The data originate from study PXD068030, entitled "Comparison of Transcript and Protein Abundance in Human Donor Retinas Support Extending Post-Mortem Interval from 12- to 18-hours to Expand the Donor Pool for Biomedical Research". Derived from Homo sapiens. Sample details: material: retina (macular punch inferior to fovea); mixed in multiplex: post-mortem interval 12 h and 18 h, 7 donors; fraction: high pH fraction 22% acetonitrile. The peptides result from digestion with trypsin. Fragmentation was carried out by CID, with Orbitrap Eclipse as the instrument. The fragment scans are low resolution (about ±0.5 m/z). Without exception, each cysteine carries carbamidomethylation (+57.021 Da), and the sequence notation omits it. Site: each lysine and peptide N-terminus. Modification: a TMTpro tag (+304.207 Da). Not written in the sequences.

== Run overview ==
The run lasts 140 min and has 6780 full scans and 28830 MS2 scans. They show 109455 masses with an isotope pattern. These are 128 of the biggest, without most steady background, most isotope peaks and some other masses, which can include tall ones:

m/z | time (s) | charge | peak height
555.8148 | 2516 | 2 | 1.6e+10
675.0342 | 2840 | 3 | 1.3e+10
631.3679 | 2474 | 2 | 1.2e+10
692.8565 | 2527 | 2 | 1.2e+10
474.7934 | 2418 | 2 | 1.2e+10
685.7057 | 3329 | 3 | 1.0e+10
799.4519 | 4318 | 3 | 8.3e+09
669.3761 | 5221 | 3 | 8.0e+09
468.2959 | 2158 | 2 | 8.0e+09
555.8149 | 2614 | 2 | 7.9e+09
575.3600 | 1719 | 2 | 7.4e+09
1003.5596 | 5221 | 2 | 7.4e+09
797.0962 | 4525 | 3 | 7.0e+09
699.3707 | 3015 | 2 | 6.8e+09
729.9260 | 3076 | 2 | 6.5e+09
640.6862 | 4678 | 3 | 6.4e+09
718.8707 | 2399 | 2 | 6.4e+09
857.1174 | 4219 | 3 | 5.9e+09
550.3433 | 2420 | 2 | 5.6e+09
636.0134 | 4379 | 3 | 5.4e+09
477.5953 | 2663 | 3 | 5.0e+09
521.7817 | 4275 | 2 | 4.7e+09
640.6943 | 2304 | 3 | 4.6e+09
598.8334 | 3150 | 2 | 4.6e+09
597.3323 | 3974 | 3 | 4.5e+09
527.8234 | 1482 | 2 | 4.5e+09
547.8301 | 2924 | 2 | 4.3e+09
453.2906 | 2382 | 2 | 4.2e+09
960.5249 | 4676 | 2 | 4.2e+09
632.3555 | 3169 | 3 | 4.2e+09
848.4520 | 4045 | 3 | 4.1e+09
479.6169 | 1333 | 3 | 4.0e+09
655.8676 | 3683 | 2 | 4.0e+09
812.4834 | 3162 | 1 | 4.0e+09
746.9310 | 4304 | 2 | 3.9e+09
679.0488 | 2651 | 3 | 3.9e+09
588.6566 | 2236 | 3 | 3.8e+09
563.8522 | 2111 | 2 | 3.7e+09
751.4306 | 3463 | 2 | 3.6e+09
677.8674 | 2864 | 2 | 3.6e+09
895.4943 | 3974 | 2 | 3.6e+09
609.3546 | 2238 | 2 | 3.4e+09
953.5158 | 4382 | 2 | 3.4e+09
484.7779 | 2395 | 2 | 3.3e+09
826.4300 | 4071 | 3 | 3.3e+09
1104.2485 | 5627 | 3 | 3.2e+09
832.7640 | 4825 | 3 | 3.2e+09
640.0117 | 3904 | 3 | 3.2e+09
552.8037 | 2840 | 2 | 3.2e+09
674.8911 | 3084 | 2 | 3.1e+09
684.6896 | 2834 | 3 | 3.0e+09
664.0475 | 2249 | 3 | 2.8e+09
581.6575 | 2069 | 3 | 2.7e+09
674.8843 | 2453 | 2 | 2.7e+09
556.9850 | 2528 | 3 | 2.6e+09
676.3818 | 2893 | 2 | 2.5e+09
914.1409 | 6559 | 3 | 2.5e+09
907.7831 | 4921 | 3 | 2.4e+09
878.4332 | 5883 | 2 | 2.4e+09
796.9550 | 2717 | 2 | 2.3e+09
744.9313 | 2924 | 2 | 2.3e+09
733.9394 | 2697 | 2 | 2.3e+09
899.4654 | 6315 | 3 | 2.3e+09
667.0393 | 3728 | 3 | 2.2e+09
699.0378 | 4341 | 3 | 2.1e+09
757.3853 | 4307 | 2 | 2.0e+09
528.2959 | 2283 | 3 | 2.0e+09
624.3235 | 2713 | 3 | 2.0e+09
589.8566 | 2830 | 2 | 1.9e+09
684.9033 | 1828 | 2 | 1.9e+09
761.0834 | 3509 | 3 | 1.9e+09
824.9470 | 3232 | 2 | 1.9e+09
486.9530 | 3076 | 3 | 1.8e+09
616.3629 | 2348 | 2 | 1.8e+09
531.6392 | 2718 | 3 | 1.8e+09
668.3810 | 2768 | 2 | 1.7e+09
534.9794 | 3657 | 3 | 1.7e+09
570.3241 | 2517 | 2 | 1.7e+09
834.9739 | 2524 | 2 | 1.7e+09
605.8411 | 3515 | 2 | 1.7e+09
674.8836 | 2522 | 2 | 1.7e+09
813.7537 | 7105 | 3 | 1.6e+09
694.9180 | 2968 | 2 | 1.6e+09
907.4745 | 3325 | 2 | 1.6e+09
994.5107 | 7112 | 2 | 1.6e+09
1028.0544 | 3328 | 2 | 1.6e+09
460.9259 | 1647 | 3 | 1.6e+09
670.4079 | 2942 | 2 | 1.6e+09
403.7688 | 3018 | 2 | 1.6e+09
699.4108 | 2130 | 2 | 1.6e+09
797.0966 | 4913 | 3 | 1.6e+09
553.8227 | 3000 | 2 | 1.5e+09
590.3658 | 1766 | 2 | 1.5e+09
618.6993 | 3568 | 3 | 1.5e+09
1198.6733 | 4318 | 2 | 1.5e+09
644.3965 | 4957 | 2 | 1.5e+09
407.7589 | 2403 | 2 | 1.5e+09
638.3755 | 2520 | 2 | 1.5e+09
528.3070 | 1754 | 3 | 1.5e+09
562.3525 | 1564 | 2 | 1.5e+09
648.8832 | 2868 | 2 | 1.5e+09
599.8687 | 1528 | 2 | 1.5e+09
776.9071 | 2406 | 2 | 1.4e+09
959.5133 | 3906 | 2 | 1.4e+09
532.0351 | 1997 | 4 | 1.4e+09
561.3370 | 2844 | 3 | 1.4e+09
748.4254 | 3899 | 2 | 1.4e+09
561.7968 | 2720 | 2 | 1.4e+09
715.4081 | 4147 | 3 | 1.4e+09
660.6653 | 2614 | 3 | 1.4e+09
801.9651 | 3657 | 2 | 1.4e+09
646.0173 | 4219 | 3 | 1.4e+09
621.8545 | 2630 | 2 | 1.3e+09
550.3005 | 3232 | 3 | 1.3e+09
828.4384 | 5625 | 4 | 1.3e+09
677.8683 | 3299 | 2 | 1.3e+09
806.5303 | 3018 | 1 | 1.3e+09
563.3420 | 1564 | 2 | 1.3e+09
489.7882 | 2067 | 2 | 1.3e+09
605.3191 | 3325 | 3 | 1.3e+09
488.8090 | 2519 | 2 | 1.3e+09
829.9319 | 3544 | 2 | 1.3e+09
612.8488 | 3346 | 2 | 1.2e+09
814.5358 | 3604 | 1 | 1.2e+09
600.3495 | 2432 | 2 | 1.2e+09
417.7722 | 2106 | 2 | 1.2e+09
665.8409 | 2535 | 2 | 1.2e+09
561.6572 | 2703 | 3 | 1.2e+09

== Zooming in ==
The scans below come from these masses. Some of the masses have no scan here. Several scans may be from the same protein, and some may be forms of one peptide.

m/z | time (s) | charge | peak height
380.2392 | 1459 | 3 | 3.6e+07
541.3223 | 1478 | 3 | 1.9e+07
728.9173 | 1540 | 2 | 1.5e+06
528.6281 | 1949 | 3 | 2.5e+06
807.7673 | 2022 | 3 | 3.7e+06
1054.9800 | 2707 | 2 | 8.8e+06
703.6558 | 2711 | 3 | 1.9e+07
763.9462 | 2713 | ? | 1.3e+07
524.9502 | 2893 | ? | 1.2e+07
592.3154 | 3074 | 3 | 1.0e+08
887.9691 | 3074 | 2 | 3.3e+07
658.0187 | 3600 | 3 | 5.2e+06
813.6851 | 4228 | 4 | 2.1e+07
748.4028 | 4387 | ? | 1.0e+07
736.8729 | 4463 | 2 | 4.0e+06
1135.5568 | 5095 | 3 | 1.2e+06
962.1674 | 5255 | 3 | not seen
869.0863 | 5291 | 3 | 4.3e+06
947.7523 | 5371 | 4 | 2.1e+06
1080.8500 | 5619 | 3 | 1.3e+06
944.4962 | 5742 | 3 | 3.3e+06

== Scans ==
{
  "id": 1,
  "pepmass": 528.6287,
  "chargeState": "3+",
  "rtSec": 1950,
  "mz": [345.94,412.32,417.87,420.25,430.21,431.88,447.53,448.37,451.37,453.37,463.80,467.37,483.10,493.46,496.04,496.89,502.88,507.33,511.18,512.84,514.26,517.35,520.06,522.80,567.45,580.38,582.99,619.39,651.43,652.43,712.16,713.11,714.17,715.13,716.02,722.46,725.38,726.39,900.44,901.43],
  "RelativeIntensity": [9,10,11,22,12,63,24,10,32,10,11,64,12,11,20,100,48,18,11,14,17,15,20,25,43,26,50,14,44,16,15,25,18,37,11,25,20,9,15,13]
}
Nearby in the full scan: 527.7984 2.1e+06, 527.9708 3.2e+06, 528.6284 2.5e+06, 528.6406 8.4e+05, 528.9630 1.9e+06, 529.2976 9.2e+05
Candidate sequences:
1. DTGFHAAEK (99%)
Protein: Protein FAM161A (FAM161A, Q3B820)
Labelled peaks: {"b1": 420.25, "y5++": 430.21, "b5++": 431.88, "y1": 451.37, "b6++": 467.37, "b7++": 502.88, "prec-H2O+++": 522.80, "b8++": 567.45, "y2": 580.38, "y8++": 582.99, "y3": 651.43, "y3 isotope": 652.43, "y4": 722.46, "b4": 725.38, "b4 isotope": 726.39}

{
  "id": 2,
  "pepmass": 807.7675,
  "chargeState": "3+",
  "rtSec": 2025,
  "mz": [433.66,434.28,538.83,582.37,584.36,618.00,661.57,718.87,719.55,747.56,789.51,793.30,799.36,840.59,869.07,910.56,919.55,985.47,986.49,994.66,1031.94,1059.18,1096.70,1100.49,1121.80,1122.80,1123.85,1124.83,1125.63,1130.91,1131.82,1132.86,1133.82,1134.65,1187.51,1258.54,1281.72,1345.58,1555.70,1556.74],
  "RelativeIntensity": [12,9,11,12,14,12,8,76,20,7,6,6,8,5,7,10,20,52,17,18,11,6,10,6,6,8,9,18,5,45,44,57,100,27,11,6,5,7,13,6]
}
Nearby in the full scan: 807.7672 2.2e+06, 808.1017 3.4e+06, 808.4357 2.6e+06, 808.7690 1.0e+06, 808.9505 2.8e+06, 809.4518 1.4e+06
Candidate sequences:
1. EKPLSASDGEGGTPQPSR (99%)
Protein: Protein bassoon (BSN, Q9UPA5)
Labelled peaks: {"b2++": 433.66, "b1": 434.28, "b4++": 538.83, "b5++": 582.37, "y5": 584.36, "b6++": 618.00, "b7++": 661.57, "b8++": 718.87, "b9++": 747.56, "y8": 799.36, "b11++": 840.59, "b12++": 869.07, "b13-H2O++": 910.56, "b13++": 919.55, "y10": 985.47, "y10 isotope": 986.49, "y17++": 994.66, "b15++": 1031.94, "y11": 1100.49, "b17++": 1123.85, "y12": 1187.51, "y13": 1258.54, "y14": 1345.58, "y16": 1555.70, "y16 isotope": 1556.74}

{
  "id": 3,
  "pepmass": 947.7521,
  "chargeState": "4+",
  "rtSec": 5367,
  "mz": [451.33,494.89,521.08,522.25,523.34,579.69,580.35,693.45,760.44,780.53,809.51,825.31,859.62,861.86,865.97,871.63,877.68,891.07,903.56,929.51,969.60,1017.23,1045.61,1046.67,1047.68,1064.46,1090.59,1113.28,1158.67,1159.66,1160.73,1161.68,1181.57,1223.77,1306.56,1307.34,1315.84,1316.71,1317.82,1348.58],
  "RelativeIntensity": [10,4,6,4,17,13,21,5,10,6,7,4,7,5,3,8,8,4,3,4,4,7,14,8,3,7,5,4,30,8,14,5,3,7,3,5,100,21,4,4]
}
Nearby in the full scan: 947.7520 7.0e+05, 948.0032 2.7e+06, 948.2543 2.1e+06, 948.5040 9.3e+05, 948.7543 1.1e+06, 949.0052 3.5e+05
Candidate sequences:
1. VLENVEGLPSPGSQAAEDLQQDINAQSLEK (90%)
Protein: Phosphatidylinositol 3,4,5-trisphosphate-dependent Rac exchanger 1 protein (PREX1, Q8TCU6)
Labelled peaks: {"y1": 451.33, "b7++": 523.34, "y2": 580.35, "y3": 693.45, "b4": 760.44, "y4": 780.53, "b5": 859.62, "y13++": 903.56, "b7": 1045.61, "b7 isotope": 1046.67, "b8": 1158.67, "b8 isotope": 1159.66, "y20++": 1223.77, "y22++": 1315.84}

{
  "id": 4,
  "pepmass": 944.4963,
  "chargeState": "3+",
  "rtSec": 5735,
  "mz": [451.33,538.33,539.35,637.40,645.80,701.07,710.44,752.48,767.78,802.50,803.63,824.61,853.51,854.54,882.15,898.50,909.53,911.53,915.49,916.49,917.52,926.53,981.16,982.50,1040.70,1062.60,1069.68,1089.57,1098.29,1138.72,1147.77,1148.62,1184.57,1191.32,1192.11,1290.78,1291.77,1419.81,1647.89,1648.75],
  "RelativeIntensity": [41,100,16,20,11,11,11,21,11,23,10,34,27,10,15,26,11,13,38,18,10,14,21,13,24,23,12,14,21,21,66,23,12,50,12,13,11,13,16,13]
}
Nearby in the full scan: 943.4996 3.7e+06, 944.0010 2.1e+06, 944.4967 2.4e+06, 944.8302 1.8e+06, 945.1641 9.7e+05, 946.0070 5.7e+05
Candidate sequences:
1. VDSPVIFDLEDLDSETDVSK (99%)
Protein: C-myc promoter-binding protein (DENND4A, Q7Z401)
Labelled peaks: {"y1": 451.33, "y2": 538.33, "y2 isotope": 539.35, "y3": 637.40, "b10++": 710.44, "y4": 752.48, "b11++": 767.78, "b5": 802.50, "b5 isotope": 803.63, "b12++": 824.61, "y5": 853.51, "y5 isotope": 854.54, "b13++": 882.15, "b6": 915.49, "b6 isotope": 916.49, "b15-H2O++": 981.16, "y6": 982.50, "b16++": 1040.70, "b7": 1062.60, "y7": 1069.68, "b17++": 1098.29, "b18-H2O++": 1138.72, "b18++": 1147.77, "y8": 1184.57, "b19++": 1191.32, "b9": 1290.78, "b9 isotope": 1291.77, "b10": 1419.81, "b12": 1647.89, "b12 isotope": 1648.75}

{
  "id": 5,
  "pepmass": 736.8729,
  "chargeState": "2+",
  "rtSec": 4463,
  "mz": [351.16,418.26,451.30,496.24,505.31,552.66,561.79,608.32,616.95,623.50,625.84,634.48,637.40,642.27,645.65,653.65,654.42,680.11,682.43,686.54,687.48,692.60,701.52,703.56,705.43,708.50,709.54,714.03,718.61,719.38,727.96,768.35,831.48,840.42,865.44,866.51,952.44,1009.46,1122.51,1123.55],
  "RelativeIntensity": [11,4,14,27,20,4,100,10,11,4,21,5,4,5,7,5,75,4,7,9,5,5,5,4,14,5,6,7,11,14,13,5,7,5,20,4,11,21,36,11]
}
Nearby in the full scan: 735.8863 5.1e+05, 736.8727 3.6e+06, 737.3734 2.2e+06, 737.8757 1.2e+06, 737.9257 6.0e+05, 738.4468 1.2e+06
Candidate sequences:
1. LTDACSGLQGF (99%)
Protein: Tubulin alpha-8 chain (TUBA8, Q9NY65)
Labelled peaks: {"y3": 351.16, "b1": 418.26, "y6": 608.32, "b3": 634.48, "b4": 705.43, "prec-H2O++": 727.96, "y7": 768.35, "b5": 865.44, "b5 isotope": 866.51, "b6": 952.44, "b7": 1009.46, "b8": 1122.51, "b8 isotope": 1123.55}

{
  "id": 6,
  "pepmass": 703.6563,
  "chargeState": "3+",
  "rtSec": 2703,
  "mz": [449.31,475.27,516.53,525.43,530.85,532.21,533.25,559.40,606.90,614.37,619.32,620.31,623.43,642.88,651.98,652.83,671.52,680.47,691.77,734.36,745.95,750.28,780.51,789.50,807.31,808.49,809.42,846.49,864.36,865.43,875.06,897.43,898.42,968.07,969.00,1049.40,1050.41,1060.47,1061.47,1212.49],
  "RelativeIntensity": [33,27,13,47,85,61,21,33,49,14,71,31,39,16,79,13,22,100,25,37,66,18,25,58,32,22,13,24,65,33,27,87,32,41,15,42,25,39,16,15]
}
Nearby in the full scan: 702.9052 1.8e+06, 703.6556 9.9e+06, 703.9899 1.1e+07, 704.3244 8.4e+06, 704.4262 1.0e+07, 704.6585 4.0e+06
Candidate sequences:
1. GGGGSGGYYGQGGMSGGGWR (99%)
Protein: Heterogeneous nuclear ribonucleoprotein H3 (HNRNPH3, P31942)
Labelled peaks: {"y4": 475.27, "y11++": 525.43, "y5": 532.21, "b10++": 559.40, "y12++": 606.90, "b11-H2O++": 614.37, "y6": 619.32, "b11++": 623.43, "b12-H2O++": 642.88, "b12++": 651.98, "b13-H2O++": 671.52, "b13++": 680.47, "b7": 734.36, "b14++": 745.95, "y7": 750.28, "b15-H2O++ or y16-NH3++": 780.51, "b15++": 789.50, "y8": 807.31, "y8 isotope": 808.49, "b17++": 846.49, "y9": 864.36, "y9 isotope": 865.43, "b18++": 875.06, "b8": 897.43, "b8 isotope": 898.42, "b19++": 968.07, "y11": 1049.40, "y11 isotope": 1050.41, "b9": 1060.47, "b9 isotope": 1061.47, "y12": 1212.49}

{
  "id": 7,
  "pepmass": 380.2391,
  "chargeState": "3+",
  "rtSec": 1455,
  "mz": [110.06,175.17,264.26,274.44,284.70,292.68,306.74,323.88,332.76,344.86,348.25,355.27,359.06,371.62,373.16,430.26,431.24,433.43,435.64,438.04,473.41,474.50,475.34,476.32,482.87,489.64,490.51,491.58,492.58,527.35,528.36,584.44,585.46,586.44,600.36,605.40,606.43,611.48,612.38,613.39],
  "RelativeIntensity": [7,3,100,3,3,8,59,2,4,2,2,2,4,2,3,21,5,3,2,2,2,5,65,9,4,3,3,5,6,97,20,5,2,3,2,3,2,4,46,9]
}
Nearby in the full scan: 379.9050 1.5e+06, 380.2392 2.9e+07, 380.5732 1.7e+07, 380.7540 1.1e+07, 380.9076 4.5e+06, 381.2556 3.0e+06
Candidate sequences:
1. AVHPGVVR (99%)
Protein: Retinol dehydrogenase 12 (RDH12, Q96NR8)
Labelled peaks: {"imm(H)": 110.06, "y1": 175.17, "y5++": 264.26, "b3++": 306.74, "y6++": 332.76, "a1": 348.25, "y4": 430.26, "y4 isotope": 431.24, "b6++": 433.43, "b2": 475.34, "b2 isotope": 476.32, "b7++": 482.87, "y5": 527.35, "y5 isotope": 528.36, "a3": 584.44, "b3": 612.38, "b3 isotope": 613.39}

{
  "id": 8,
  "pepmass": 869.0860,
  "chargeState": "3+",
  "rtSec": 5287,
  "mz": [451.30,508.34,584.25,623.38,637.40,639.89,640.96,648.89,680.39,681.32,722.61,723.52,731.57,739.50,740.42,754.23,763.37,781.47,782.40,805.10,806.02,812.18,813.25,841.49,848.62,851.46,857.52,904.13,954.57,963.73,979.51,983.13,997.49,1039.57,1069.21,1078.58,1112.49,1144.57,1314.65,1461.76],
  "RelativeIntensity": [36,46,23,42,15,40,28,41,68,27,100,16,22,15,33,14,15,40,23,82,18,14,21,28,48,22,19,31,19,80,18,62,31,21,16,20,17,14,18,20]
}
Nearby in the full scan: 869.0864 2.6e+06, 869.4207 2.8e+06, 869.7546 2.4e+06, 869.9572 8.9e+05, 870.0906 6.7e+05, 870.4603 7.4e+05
Candidate sequences:
1. IN(deam)DDDSFTTFFSETGN(deam)GK (90%)
Protein: Tubulin alpha-8 chain (TUBA8, Q9NY65)
Labelled peaks: {"y1": 451.30, "y2": 508.34, "y3": 623.38, "y9-H2O++": 637.40, "b9-H2O++": 648.89, "y4": 680.39, "y4 isotope": 681.32, "b10-H2O++": 722.61, "b10++": 731.57, "b4": 763.37, "y5": 781.47, "y5 isotope": 782.40, "b11++": 805.10, "b12++": 848.62, "b13-H2O++": 904.13, "b14-H2O++": 954.57, "b14++": 963.73, "y15++ or y7-H2O": 979.51, "b15-H2O++": 983.13, "y7": 997.49, "b17-H2O++": 1069.21, "b7": 1112.49, "y8": 1144.57, "b9": 1314.65, "b10": 1461.76}

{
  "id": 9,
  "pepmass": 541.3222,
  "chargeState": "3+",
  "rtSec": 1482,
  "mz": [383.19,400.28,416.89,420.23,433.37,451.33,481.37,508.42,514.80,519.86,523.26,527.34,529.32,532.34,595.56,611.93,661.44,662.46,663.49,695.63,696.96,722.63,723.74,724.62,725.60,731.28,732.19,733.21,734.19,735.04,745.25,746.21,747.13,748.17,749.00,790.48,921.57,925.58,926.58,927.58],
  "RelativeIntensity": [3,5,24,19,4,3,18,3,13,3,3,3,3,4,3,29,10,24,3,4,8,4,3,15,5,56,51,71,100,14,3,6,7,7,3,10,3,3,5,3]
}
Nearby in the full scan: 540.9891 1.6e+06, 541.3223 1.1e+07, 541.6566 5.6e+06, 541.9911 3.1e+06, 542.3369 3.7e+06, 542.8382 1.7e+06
Candidate sequences:
1. QVEEKPQR (99%)
Protein: Cytoskeleton-associated protein 5 (CKAP5, Q14008)
Labelled peaks: {"y3": 400.28, "y4++": 416.89, "b1": 433.37, "y5++": 481.37, "b2": 532.34, "y7++": 595.56, "b5++": 611.93, "b3": 661.44, "b7++": 724.62, "b4": 790.48}

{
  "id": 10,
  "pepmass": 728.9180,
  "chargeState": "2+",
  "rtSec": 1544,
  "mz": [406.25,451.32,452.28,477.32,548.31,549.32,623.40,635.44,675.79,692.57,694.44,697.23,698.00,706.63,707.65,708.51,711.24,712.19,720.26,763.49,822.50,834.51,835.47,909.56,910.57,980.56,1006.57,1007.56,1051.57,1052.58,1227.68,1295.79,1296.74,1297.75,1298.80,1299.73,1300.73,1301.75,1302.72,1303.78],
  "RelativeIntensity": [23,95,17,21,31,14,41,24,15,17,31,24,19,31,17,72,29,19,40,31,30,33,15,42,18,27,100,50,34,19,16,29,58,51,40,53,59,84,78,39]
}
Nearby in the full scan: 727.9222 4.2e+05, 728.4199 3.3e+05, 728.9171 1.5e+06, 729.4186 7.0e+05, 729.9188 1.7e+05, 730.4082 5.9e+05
Candidate sequences:
1. TAASGAAGDK (99%)
Protein: Cytoskeleton-associated protein 5 (CKAP5, Q14008)
Labelled peaks: {"b1": 406.25, "y1": 451.32, "y1 isotope": 452.28, "b2": 477.32, "b3": 548.31, "y3": 623.40, "b4": 635.44, "y4": 694.44, "prec-H2O++": 720.26, "b6": 763.49, "y6": 822.50, "b7": 834.51, "b7 isotope": 835.47, "y7": 909.56, "y7 isotope": 910.57, "y8": 980.56, "b9": 1006.57, "b9 isotope": 1007.56, "y9": 1051.57, "y9 isotope": 1052.58}

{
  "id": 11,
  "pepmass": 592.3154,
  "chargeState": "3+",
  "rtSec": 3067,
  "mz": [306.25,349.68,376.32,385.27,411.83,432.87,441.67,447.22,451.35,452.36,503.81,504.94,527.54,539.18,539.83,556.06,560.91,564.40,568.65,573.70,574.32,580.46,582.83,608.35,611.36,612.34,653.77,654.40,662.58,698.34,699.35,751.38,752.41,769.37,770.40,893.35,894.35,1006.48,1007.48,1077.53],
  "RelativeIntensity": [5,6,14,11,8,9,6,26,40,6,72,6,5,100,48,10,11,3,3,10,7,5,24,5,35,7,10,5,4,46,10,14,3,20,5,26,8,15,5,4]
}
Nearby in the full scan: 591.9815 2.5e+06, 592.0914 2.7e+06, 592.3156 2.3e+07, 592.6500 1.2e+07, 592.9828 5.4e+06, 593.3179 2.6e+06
Candidate sequences:
1. AEMDAAIASCK (99%)
Protein: Methylmalonate-semialdehyde/malonate-semialdehyde dehydrogenase [acylating], mitochondrial (ALDH6A1, Q02252)
Labelled peaks: {"y2++": 306.25, "y3++": 349.68, "b1 or b4++": 376.32, "y4++": 385.27, "b5++": 411.83, "y5-H2O++": 432.87, "y5++": 441.67, "b6++": 447.22, "y1": 451.35, "y1 isotope": 452.36, "b7++": 503.81, "b8++": 539.18, "b9-H2O++": 573.70, "b9++": 582.83, "a3": 608.35, "y2": 611.36, "y2 isotope": 612.34, "b10-H2O++": 653.77, "y3": 698.34, "y3 isotope": 699.35, "b4": 751.38, "y4": 769.37, "y4 isotope": 770.40, "b6": 893.35, "b6 isotope": 894.35, "b7": 1006.48, "b7 isotope": 1007.48, "b8": 1077.53}

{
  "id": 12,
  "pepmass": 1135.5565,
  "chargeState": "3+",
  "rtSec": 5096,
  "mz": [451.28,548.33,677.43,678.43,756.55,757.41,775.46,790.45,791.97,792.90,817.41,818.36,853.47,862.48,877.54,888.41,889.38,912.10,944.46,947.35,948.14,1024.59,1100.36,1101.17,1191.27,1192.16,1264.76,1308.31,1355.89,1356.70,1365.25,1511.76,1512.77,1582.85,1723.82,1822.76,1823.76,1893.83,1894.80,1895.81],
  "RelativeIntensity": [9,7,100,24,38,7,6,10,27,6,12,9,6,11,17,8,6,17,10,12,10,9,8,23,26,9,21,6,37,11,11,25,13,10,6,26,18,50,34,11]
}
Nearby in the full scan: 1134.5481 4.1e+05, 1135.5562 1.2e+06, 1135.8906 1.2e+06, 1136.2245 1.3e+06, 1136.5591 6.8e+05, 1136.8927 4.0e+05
Candidate sequences:
1. QITQEEDDSDEEVAPENFFSLPEK (90%)
Protein: Proline-rich protein PRCC (PRCC, Q92733)
Labelled peaks: {"y1": 451.28, "y3": 677.43, "y3 isotope": 678.43, "y10++": 756.55, "b4": 775.46, "y4": 790.45, "y11++": 791.97, "b12-H2O++": 853.47, "b12++": 862.48, "y5": 877.54, "b13++": 912.10, "b14++": 947.35, "y6": 1024.59, "b18++": 1191.27, "b19++": 1264.76, "b20++": 1308.31, "b21-H2O++": 1355.89, "y10": 1511.76, "y10 isotope": 1512.77, "y11": 1582.85, "b12": 1723.82, "b13": 1822.76, "b13 isotope": 1823.76, "b14": 1893.83, "b14 isotope": 1894.80}

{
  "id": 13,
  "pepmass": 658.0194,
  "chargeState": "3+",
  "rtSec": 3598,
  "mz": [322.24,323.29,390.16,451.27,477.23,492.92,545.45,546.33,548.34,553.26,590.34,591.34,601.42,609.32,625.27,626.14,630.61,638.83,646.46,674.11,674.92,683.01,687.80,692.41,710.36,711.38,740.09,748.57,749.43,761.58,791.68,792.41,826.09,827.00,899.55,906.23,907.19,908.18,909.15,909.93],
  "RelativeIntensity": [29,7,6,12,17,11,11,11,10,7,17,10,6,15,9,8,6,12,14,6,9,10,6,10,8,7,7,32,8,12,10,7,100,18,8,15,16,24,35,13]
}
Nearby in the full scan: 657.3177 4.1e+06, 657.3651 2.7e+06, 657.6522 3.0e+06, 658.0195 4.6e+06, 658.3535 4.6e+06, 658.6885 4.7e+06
Candidate sequences:
1. GDIPWDDKDFR (95%)
Protein: Mitochondrial inner membrane m-AAA protease component AFG3L2 (AFG3L2, Q9Y4W6)
Labelled peaks: {"y2": 322.24, "b2": 477.23, "y5++": 492.92, "b3": 590.34, "y8-H2O++": 683.01, "y9++": 748.57, "b9++": 826.09, "b10++": 899.55}

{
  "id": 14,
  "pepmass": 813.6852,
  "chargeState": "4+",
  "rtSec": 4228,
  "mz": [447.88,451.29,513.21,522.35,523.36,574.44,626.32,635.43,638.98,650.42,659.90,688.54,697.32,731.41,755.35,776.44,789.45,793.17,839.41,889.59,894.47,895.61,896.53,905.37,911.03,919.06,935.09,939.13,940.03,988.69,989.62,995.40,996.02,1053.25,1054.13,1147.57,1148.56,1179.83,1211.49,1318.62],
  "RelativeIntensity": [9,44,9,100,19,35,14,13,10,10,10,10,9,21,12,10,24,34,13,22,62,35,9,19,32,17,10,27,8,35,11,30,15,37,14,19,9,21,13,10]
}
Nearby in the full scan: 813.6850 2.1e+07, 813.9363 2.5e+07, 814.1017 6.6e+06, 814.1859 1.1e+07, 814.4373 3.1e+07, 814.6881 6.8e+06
Candidate sequences:
1. VQAQYPGVCINNEVVEPSAEQIAK (90%)
Protein: Histamine N-methyltransferase (HNMT, P50135)
Labelled peaks: {"b5++": 447.88, "y1": 451.29, "y2": 522.35, "y2 isotope": 523.36, "y8++ or b8++": 574.44, "y3": 635.43, "y9++": 638.98, "y10++": 688.54, "b4": 731.41, "b13++": 889.59, "b5": 894.47, "b5 isotope": 895.61, "b14++": 939.13, "b15++": 988.69, "y16++ or b16++": 1053.25, "b8 or y8": 1147.57, "y19++": 1179.83}

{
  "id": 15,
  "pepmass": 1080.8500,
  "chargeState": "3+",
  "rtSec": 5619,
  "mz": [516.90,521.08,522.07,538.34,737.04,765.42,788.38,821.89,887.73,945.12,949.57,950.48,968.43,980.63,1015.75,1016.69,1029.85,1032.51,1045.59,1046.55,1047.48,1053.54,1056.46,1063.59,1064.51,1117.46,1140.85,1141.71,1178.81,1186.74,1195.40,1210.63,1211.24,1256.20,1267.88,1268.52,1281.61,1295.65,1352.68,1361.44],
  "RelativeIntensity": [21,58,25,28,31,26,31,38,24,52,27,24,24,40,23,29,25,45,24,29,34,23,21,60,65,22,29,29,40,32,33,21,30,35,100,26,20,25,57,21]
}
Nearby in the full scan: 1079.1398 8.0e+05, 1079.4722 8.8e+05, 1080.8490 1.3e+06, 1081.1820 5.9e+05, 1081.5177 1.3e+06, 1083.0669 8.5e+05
Candidate sequences:
1. TLDCTHPVEDGIMDAANFEQFLQER (99%)
Protein: Large ribosomal subunit protein eL22 (RPL22, P35268)
Labelled peaks: {"b6++": 516.90, "b10++": 737.04, "b11++": 765.42, "b12++": 821.89, "b13++": 887.73, "b14++": 945.12, "y7": 949.57, "b15++": 980.63, "b6": 1032.51, "y18++": 1056.46, "y9": 1210.63, "b19++": 1211.24, "y10": 1281.61, "y11": 1352.68, "y23++": 1361.44}

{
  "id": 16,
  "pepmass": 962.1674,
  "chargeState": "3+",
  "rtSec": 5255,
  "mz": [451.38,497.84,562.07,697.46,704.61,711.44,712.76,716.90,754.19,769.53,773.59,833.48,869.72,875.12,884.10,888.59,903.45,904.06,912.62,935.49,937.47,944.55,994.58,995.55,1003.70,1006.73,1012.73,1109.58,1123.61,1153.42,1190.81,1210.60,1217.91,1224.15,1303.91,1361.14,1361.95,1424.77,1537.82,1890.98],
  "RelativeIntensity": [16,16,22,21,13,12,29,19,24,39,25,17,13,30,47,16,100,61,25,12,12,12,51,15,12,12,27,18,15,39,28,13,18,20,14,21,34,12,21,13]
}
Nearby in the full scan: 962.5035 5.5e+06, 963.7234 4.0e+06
Candidate sequences:
1. EDLNGPFLNQLETDPSLDMK (90%)
Protein: Serine/arginine repetitive matrix protein 2 (SRRM2, Q9UQ35)
Labelled peaks: {"y1": 451.38, "y6++": 497.84, "y3": 697.46, "b10++": 716.90, "b11++": 773.59, "b5": 833.48, "b13++": 888.59, "y13++": 904.06, "y6": 994.58, "y6 isotope": 995.55, "y7": 1109.58, "b8": 1190.81, "y8": 1210.60, "b19++": 1217.91, "b14": 1890.98}

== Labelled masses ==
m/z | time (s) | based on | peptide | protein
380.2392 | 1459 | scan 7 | AVHPGVVR | RDH12
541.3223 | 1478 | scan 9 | QVEEKPQR | CKAP5
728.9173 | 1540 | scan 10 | TAASGAAGDK | CKAP5
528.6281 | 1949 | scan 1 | DTGFHAAEK | FAM161A
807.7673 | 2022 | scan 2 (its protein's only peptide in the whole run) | EKPLSASDGEGGTPQPSR | BSN (rests on one peptide)
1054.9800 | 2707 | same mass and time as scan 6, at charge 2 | GGGGSGGYYGQGGMSGGGWR | HNRNPH3
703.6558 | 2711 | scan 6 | GGGGSGGYYGQGGMSGGGWR | HNRNPH3
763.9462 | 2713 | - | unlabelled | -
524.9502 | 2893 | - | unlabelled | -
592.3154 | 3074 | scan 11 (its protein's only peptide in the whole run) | AEMDAAIASCK | ALDH6A1 (rests on one peptide)
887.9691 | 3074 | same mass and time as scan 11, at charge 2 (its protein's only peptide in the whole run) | AEMDAAIASCK | ALDH6A1 (rests on one peptide)
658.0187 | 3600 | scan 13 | GDIPWDDKDFR | AFG3L2
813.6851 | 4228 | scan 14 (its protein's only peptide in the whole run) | VQAQYPGVCINNEVVEPSAEQIAK | HNMT (rests on one peptide)
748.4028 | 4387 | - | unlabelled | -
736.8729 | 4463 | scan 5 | LTDACSGLQGF | TUBA8
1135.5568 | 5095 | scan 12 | QITQEEDDSDEEVAPENFFSLPEK | PRCC
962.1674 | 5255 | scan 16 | EDLNGPFLNQLETDPSLDMK | SRRM2
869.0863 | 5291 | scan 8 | IN(deam)DDDSFTTFFSETGN(deam)GK | TUBA8
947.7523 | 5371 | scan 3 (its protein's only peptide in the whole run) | VLENVEGLPSPGSQAAEDLQQDINAQSLEK | PREX1 (rests on one peptide)
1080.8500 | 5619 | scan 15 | TLDCTHPVEDGIMDAANFEQFLQER | RPL22
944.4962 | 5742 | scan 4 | VDSPVIFDLEDLDSETDVSK | DENND4A

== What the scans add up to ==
- Scans 5 and 8: 2 peptides of Tubulin alpha-8 chain (TUBA8, Q9NY65). These scans cover residues 43-60 and 125-135 of its 449 residues.
- Scans 9 and 10: 2 peptides of Cytoskeleton-associated protein 5 (CKAP5, Q14008). These scans cover residues 521-530 and 1434-1441 of its 2032 residues.